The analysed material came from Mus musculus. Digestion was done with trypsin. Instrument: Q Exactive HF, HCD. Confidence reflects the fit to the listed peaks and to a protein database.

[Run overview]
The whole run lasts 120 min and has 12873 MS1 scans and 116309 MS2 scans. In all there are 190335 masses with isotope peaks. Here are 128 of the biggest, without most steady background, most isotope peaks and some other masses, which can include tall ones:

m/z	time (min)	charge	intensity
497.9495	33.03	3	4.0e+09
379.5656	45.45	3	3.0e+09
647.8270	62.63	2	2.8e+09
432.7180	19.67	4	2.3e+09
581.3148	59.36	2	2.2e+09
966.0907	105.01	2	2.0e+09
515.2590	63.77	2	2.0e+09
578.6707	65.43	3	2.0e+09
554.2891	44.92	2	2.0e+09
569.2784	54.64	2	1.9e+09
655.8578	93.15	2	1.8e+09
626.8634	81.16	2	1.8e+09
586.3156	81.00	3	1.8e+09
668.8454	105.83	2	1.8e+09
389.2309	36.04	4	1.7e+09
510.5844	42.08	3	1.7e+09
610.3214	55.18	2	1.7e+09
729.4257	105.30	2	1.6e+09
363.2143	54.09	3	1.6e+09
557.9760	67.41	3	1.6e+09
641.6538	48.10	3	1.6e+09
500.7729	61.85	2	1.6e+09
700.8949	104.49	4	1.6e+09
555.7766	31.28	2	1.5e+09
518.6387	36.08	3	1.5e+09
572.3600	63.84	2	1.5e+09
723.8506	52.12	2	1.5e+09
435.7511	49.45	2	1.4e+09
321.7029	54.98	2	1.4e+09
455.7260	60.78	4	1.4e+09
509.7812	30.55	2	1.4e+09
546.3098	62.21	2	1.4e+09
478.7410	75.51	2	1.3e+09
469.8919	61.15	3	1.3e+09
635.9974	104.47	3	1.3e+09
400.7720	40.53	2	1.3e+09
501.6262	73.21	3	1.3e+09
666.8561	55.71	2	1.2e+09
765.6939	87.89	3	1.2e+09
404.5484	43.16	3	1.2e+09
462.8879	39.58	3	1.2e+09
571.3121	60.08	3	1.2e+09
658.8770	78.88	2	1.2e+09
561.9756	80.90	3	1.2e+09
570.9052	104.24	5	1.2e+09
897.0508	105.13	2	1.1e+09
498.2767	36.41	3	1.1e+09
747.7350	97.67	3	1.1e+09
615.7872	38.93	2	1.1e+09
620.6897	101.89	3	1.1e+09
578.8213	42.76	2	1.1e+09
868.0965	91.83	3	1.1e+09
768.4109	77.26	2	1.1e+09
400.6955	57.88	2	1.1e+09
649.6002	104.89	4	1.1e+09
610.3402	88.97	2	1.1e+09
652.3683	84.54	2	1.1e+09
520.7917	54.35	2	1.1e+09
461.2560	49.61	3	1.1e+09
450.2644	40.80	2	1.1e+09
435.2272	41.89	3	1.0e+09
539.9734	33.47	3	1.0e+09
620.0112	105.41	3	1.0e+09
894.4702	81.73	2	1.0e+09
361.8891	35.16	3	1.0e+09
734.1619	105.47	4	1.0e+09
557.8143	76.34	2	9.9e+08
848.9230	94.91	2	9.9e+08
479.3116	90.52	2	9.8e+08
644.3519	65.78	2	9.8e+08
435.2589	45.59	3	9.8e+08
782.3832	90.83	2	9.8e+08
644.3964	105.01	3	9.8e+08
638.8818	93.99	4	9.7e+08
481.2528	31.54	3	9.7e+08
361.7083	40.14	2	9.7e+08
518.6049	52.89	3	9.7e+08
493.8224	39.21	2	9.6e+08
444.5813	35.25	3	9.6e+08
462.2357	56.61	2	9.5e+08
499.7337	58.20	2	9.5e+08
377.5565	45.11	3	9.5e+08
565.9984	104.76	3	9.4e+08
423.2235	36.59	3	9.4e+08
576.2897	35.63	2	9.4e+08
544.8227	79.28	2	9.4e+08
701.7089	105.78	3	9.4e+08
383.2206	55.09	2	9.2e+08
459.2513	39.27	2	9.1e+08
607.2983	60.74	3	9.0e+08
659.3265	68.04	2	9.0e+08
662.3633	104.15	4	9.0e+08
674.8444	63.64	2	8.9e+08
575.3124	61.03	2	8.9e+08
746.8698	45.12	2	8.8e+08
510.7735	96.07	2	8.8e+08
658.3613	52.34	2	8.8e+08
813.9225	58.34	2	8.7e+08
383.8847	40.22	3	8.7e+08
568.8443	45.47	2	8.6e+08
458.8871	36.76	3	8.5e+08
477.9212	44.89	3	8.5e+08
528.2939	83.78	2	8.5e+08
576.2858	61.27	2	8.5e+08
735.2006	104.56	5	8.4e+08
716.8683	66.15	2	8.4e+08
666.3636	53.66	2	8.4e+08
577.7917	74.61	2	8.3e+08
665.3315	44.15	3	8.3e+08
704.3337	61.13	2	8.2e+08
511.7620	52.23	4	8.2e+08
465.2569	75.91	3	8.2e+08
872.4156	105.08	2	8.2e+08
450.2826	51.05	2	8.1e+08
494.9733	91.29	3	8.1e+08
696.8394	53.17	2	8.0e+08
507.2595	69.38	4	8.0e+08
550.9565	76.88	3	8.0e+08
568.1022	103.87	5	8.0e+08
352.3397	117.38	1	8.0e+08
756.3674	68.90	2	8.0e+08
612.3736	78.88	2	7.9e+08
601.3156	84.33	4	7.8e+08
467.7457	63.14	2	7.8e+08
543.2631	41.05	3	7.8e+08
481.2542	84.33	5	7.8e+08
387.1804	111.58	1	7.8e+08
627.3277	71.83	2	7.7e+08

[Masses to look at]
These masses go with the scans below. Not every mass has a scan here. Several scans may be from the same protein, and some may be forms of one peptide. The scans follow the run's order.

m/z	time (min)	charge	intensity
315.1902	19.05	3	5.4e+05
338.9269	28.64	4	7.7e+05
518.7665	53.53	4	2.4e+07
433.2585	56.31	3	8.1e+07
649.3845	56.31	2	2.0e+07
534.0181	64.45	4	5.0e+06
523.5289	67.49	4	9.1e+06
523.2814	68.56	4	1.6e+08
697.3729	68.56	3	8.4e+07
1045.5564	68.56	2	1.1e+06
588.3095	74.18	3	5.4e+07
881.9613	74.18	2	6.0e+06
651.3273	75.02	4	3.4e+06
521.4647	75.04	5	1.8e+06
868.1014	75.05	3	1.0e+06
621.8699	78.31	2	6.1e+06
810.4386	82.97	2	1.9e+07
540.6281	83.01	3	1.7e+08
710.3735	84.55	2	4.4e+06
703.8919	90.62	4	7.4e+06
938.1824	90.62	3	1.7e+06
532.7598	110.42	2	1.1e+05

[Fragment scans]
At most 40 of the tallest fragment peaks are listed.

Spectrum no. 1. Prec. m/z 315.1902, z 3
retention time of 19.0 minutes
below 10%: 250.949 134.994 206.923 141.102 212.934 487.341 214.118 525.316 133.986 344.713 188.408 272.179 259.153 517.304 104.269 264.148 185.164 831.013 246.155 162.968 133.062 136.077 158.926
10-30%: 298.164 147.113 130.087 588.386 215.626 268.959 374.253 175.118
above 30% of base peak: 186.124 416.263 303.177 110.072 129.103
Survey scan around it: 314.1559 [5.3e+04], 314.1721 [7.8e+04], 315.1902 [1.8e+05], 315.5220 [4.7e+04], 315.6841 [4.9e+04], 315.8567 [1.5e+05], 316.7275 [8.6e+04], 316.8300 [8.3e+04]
Fragment annotation: no ion series assigned
Sequences that fit: unidentified

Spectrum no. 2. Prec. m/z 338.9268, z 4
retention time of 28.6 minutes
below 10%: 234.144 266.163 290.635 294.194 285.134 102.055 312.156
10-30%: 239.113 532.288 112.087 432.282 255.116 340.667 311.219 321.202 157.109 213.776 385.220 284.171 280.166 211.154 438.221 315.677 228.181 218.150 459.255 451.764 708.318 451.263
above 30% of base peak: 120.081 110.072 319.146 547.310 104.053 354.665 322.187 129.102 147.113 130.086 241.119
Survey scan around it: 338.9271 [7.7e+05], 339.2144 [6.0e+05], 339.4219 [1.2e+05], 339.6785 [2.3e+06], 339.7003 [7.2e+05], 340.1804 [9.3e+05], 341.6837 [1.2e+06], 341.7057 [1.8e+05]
Fragment annotation:
- y1, 147.113
- y2, 284.171
- y3, 385.220
- y4, 532.288
- b2, 285.134
- b4^2, 255.116
- b5^2, 290.635
- b6^2, 319.146
- b7, 708.318
- b7^2, 354.665
- y1-18, 129.102
- y1-17, 130.086
- y2-18, 266.163
- int(TH), 239.113
- Imm-H, 110.072
- Imm-F, 120.081
Sequences that fit: {"HFSHAGALFTHK": 0.99}
Protein: Zinc finger X-chromosomal protein (Zfx, P17012)

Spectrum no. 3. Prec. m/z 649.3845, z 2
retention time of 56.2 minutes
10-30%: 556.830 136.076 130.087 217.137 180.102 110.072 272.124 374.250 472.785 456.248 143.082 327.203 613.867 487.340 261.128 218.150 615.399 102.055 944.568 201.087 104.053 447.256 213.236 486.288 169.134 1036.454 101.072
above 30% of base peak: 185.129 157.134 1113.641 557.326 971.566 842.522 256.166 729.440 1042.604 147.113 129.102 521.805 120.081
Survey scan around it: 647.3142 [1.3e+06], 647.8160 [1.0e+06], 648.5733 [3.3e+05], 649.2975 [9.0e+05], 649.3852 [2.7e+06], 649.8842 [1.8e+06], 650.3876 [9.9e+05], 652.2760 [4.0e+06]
Fragment annotation:
- y1, 147.113
- y2, 218.150
- y3, 374.250
- y4, 487.340
- y5, 615.399
- y6, 729.440
- y7, 842.522
- y8, 971.566
- y8^2, 486.288
- y9, 1042.604
- y9^2, 521.805
- y10, 1113.641
- y10^2, 557.326
- y11^2, 613.867
- b2, 185.129
- b3, 256.166
- b4, 327.203
- b5, 456.248
- y1-18, 129.102
- y1-17, 130.087
- a2, 157.134
- int(AA), 143.082
- int(AE), 201.087
- int(AAE), 272.124
- Imm-Q, 101.072
- Imm-E, 102.055
Sequences that fit: {"ALAAELNQLRAK": 0.99}
Protein: Glial fibrillary acidic protein (Gfap, P03995)

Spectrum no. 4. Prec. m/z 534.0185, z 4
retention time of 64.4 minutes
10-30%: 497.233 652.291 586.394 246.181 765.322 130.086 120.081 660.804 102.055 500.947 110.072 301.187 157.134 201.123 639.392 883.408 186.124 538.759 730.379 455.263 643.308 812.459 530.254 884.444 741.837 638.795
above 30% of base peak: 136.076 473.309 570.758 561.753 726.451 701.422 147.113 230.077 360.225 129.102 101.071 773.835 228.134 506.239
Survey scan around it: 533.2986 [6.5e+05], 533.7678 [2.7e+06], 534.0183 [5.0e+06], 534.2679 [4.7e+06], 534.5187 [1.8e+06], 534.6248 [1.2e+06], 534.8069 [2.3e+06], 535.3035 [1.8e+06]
Fragment annotation:
- y1, 147.113
- y2, 246.181
- y3, 360.225
- y4, 473.309
- y5, 586.394
- y6, 701.422
- b7, 883.408
- b8^2, 506.239
- b9^2, 570.758
- b10^2, 652.291
- b12^2, 773.835
- y1-18, 129.102
- y1-17, 130.086
- y7-17, 812.459
- b8-18^2, 497.233
- b9-18^2, 561.753
- b12-17^2, 765.322
- a1, 102.055
- int(LN), 228.134
- Imm-Q, 101.071
- Imm-H, 110.072
- Imm-Y, 136.076
Sequences that fit: {"EEM[Oxidation]ARHLQEYQDLLNVK at M+1": 0.90, "EEMARH[Oxidation]LQEYQDLLNVK at M+1": 0.10}
Protein: Glial fibrillary acidic protein (Gfap, P03995)

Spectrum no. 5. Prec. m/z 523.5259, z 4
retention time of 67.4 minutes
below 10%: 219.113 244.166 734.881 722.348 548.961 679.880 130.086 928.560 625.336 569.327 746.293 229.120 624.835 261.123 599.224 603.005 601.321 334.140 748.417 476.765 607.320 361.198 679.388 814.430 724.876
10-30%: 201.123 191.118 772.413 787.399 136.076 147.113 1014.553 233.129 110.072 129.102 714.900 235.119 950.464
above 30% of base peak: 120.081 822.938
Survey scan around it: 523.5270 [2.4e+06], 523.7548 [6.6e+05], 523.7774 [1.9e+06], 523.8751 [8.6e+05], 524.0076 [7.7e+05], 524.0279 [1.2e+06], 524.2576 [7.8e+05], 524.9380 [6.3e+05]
Fragment annotation:
- y1, 147.113
- y8, 928.560
- y12^2, 679.388
- y13^2, 714.900
- y14^2, 772.413
- y15^2, 822.938
- y15^3, 548.961
- b2, 219.113
- b3, 334.140
- y1-18, 129.102
- y1-17, 130.086
- y2-17, 201.123
- y15-17^2, 814.430
- a2, 191.118
- int(DL), 229.120
- Imm-F, 120.081
Sequences that fit: {"FADLTDAASRN[Deamidated]AELLRQAK": 0.85}
Protein: Glial fibrillary acidic protein (Gfap, P03995)

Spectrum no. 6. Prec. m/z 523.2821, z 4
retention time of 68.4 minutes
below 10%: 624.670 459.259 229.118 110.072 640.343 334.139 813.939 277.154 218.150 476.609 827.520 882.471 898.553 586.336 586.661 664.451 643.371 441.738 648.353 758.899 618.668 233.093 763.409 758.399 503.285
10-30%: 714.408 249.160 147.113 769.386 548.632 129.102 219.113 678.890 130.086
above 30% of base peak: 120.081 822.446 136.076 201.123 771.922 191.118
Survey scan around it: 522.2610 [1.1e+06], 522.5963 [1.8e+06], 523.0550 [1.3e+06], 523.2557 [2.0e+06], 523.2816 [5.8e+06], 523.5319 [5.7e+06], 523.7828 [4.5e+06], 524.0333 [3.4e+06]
Relative to scan 5, this peptide measures about 0.98 Da lighter. Shared peaks include that scan's b2, b3 and y1. Moved by the same mass, divided by the ion's charge: that scan's y12^2 to 678.890, y13^2 to 714.408, y14^2 to 771.922, y15^2 to 822.446, y15^3 to 548.632.
Fragment annotation:
- y1, 147.113
- y2, 218.150
- y11^2, 643.371
- y12^2, 678.890
- y13^2, 714.408
- y13^3, 476.609
- y14^2, 771.922
- y15^2, 822.446
- y15^3, 548.632
- y17^3, 624.670
- y18^3, 648.353
- b2, 219.113
- b3, 334.139
- y1-18, 129.102
- y1-17, 130.086
- y2-17, 201.123
- y14-17^2, 763.409
- y15-17^2, 813.939
- a2, 191.118
- int(DL), 229.118
- Imm-F, 120.081
Sequences that fit: {"FADLTDAASRNAELLRQAK": 0.99}
Protein: Glial fibrillary acidic protein (Gfap, P03995)

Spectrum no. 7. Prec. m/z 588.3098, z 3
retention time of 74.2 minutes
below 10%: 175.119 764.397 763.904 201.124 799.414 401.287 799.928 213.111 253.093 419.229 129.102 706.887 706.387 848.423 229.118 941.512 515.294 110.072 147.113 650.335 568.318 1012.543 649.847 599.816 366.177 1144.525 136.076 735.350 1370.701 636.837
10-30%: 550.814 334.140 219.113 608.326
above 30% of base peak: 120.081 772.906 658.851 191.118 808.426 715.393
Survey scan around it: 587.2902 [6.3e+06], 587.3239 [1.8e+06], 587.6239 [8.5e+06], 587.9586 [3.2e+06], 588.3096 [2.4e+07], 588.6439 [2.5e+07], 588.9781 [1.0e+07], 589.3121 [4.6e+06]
Relative to scan 6, this peptide measures about 327.19 Da lighter. Recurring here: that scan's b2 and b3. Shifted by that mass, divided by the ion's charge: that scan's y12^2 to 515.294 (y9^2 here), y13^2 to 550.814 (y10^2 here), y14^2 to 608.326 (y11^2 here), y15^2 to 658.851 (y12^2 here).
Fragment annotation:
- y1, 175.119
- y3, 401.287
- y9^2, 515.294
- y10^2, 550.814
- y11^2, 608.326
- y12^2, 658.851
- y13^2, 715.393
- y14^2, 772.906
- y15^2, 808.426
- b2, 219.113
- b3, 334.140
- y8-17, 941.512
- y11-17^2, 599.816
- y12-18^2, 649.847
- y12-17^2, 650.335
- y13-18^2, 706.387
- y14-18^2, 763.904
- y14-17^2, 764.397
- y15-18^2, 799.414
- a2, 191.118
- int(DL-28), 201.124
- int(DL), 229.118
- Imm-F, 120.081
- y13-18^2 iso1, 706.887
Sequences that fit: {"FADLTDAASRNAELLR": 0.99}
Protein: Glial fibrillary acidic protein (Gfap, P03995)

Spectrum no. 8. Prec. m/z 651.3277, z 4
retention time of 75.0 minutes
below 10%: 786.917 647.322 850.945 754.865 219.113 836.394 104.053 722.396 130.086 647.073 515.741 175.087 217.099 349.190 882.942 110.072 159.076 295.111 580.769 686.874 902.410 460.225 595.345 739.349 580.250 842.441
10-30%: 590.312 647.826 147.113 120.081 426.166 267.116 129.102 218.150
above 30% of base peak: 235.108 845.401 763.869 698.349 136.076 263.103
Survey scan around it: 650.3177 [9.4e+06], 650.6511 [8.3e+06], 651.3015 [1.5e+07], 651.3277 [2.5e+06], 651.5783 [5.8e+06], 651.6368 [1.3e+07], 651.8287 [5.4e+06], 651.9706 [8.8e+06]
Fragment annotation:
- y1, 147.113
- y8^2, 460.225
- y12^2, 686.874
- y13^2, 722.396
- y14^2, 786.917
- y15^2, 850.945
- b7, 739.349
- b8, 902.410
- b9^2, 515.741
- b15^2, 842.441
- y1-18, 129.102
- y1-17, 130.086
- precursor-17^4, 647.073
- Imm-H, 110.072
- Imm-Y, 136.076
- precursor-17^4 iso1, 647.322
Sequences that fit: {"HARESASYQEALARLEEEGQSLK": 0.90}
Protein: Glial fibrillary acidic protein (Gfap, P03995)

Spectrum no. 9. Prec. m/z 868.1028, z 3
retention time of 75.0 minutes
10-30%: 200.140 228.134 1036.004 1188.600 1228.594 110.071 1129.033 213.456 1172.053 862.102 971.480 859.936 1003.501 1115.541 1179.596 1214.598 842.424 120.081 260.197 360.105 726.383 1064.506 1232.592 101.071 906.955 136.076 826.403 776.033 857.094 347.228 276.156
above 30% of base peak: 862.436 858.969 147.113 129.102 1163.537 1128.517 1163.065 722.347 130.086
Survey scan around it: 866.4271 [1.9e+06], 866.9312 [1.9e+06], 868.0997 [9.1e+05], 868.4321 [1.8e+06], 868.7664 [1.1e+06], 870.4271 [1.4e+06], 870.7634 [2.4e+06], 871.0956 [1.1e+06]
Fragment annotation:
- y1, 147.113
- y2, 260.197
- y3, 347.228
- b15^2, 842.424
- b16^2, 906.955
- b17^2, 971.480
- b18^2, 1036.004
- b19^2, 1064.506
- b21^2, 1172.053
- b22^2, 1228.594
- y1-18, 129.102
- y1-17, 130.086
- b21-17^2, 1163.537
- precursor-18^3, 862.102
- precursor-17^3, 862.436
- Imm-Q, 101.071
- Imm-H, 110.071
- Imm-Y, 136.076
Sequences that fit: {"HARESASYQEALARLEEEGQSLK": 0.90}
Protein: Glial fibrillary acidic protein (Gfap, P03995)

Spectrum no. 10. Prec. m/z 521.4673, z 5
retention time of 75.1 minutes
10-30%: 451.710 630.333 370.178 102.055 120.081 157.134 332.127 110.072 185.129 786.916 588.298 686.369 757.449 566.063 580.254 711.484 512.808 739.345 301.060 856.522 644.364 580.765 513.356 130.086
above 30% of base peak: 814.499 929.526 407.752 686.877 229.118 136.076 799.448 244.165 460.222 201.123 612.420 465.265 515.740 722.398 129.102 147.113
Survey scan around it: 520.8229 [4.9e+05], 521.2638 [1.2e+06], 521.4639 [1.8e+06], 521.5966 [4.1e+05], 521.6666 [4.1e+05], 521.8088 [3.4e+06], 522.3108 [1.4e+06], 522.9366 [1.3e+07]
Fragment annotation:
- y1, 147.113
- y8^2, 460.222
- y11^2, 630.333
- y12^2, 686.877
- y13^2, 722.398
- y14^2, 786.916
- b7, 739.345
- b7^2, 370.178
- b8^2, 451.710
- b9^2, 515.740
- y1-18, 129.102
- y1-17, 130.086
- Imm-E, 102.055
- Imm-H, 110.072
- Imm-Y, 136.076
Sequences that fit: {"HARESASYQEALARLEEEGQSLK at M+1": 0.90}
Protein: Glial fibrillary acidic protein (Gfap, P03995)

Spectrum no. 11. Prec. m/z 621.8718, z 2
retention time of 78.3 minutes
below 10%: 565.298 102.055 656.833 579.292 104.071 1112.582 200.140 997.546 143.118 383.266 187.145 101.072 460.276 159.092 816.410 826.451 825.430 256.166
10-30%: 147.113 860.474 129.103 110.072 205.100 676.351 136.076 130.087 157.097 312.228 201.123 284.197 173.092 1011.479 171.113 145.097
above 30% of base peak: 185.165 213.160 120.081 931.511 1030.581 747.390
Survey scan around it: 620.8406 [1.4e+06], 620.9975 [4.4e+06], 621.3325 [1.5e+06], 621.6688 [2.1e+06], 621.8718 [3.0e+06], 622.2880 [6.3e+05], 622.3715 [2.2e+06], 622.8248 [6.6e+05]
Fragment annotation: no ion series assigned
Sequences that fit: none found

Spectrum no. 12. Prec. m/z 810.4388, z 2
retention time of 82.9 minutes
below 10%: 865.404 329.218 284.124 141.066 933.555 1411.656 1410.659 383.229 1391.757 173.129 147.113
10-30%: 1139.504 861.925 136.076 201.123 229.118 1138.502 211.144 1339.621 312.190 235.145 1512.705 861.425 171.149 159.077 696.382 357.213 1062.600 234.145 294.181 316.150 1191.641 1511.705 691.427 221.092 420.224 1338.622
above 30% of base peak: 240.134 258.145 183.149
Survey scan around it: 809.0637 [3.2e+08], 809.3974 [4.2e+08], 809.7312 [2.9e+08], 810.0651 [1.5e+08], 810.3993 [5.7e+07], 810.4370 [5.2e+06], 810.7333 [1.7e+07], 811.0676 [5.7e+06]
Fragment annotation:
- y1, 147.113
- y5, 691.427
- y7, 933.555
- y8, 1062.600
- y9, 1191.641
- y11, 1391.757
- y11^2, 696.382
- b2, 229.118
- b3, 316.150
- a2, 201.123
Sequences that fit: {"VESLEEEIQFLRK": 0.99}
Protein: Glial fibrillary acidic protein (Gfap, P03995)

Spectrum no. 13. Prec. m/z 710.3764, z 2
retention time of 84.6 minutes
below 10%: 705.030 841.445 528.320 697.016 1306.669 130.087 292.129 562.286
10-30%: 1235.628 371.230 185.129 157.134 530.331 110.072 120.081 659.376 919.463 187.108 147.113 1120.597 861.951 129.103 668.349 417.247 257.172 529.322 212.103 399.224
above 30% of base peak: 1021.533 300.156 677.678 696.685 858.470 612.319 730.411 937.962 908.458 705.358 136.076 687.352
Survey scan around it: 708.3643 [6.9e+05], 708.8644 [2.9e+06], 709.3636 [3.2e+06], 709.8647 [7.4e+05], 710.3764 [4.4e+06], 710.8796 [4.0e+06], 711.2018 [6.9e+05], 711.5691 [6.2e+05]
Fragment annotation:
- y3, 417.247
- y4, 530.331
- y5, 659.376
- y6, 730.411
- y7, 858.470
- y8, 1021.533
- y9, 1120.597
- y10, 1235.628
- y11, 1306.669
- b2, 185.129
- b3, 300.156
- b4, 399.224
- b5, 562.286
- y7-17, 841.445
- a2, 157.134
- a4, 371.230
- int(YQ), 292.129
- Imm-Y, 136.076
Sequences that fit: {"LADVYQAELREL": 0.99}
Protein: Glial fibrillary acidic protein (Gfap, P03995)

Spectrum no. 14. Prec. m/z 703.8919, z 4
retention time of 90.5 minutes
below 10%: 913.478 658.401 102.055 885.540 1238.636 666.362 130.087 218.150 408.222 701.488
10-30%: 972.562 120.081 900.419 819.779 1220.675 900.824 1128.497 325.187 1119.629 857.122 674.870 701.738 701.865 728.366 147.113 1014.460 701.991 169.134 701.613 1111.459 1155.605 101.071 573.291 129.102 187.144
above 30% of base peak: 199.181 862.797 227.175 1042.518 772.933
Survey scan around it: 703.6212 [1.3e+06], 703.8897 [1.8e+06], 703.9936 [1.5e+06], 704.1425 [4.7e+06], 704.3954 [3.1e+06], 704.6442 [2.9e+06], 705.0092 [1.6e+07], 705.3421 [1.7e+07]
Fragment annotation:
- y1, 147.113
- y6, 658.401
- y9, 972.562
- y10, 1119.629
- y11, 1220.675
- y12^2, 674.870
- y14^2, 772.933
- y22^3, 819.779
- y23^3, 862.797
- b2, 227.175
- b10, 1155.605
- y1-18, 129.102
- y1-17, 130.087
- y12-17^2, 666.362
- a2, 199.181
- int(PVQ), 325.187
- Imm-Q, 101.071
- Imm-E, 102.055
- Imm-F, 120.081
Sequences that fit: {"LLEGEENRITIPVQTFSNLQIRGGK": 0.90}
Protein: a variant or close relative of Glial fibrillary acidic protein (Gfap, P03995)

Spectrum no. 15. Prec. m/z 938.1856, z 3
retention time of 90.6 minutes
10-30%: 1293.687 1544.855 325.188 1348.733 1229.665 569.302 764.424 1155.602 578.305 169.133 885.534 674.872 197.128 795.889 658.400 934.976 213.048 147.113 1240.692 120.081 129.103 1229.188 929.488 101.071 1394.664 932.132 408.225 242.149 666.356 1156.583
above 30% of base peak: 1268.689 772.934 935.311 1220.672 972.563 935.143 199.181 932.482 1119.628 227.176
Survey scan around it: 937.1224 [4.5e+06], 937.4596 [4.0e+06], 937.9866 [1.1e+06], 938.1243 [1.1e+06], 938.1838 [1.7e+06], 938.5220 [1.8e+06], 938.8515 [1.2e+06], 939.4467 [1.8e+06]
The same neutral mass as scan 14, at another charge and at about the same time. The peaks in common include scan 14's b10, y1, y6, y9, y10, y11, y12^2 and y14^2.
Fragment annotation:
- y1, 147.113
- y6, 658.400
- y8, 885.534
- y9, 972.563
- y10, 1119.628
- y11, 1220.672
- y12, 1348.733
- y12^2, 674.872
- y14, 1544.855
- y14^2, 772.934
- y23^2, 1293.687
- b2, 227.176
- b10, 1155.602
- b10^2, 578.305
- b11, 1268.689
- y1-18, 129.103
- y12-17^2, 666.356
- y14-17^2, 764.424
- b10-18^2, 569.302
- a2, 199.181
- a11, 1240.692
- int(PV-28), 169.133
- int(PV), 197.128
- int(LQ), 242.149
- int(PVQ), 325.188
- Imm-Q, 101.071
- Imm-F, 120.081
Sequences that fit: {"LLEGEENRITIPVQTFSNLQIRGGK": 0.90}
Protein: a variant or close relative of Glial fibrillary acidic protein (Gfap, P03995)

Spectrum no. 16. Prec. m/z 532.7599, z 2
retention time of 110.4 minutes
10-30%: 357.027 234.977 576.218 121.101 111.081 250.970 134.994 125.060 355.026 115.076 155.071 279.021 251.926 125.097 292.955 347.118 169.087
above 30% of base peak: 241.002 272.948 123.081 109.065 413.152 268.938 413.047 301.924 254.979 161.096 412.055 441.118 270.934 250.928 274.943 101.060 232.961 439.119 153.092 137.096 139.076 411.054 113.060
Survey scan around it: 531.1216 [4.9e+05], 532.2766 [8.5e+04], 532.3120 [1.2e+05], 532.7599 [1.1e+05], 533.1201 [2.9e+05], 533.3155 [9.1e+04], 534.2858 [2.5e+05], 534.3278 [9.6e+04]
Fragment annotation: no ion series assigned
Sequences that fit: unidentified

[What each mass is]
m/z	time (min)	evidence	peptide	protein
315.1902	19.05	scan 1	unlabelled	-
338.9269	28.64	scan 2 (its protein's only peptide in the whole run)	HFSHAGALFTHK	Zfx (rests on one peptide)
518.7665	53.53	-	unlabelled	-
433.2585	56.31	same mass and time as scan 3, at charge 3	ALAAELNQLRAK	Gfap
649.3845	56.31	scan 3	ALAAELNQLRAK	Gfap
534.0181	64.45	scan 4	EEM[Oxidation]ARHLQEYQDLLNVK at M+1 (site uncertain)	Gfap
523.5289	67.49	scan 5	FADLTDAASRN[Deamidated]AELLRQAK	Gfap
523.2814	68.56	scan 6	FADLTDAASRNAELLRQAK	Gfap
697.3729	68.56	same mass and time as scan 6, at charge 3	FADLTDAASRNAELLRQAK	Gfap
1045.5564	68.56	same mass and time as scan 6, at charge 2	FADLTDAASRNAELLRQAK	Gfap
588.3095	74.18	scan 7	FADLTDAASRNAELLR	Gfap
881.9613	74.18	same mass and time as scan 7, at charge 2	FADLTDAASRNAELLR	Gfap
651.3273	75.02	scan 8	HARESASYQEALARLEEEGQSLK	Gfap
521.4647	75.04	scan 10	HARESASYQEALARLEEEGQSLK at M+1	Gfap
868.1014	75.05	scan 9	HARESASYQEALARLEEEGQSLK	Gfap
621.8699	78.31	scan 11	unlabelled	-
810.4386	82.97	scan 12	VESLEEEIQFLRK	Gfap
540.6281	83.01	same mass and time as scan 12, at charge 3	VESLEEEIQFLRK	Gfap
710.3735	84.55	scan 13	LADVYQAELREL	Gfap
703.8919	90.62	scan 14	LLEGEENRITIPVQTFSNLQIRGGK	a variant or close relative of Gfap
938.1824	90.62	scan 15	LLEGEENRITIPVQTFSNLQIRGGK	a variant or close relative of Gfap
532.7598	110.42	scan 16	unlabelled	-

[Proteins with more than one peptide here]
- Scans 3, 4, 5, 6, 7, 8, 9, 10, 12, 13, 14 and 15: 8 peptides of Glial fibrillary acidic protein (Gfap, P03995) or of its close relatives.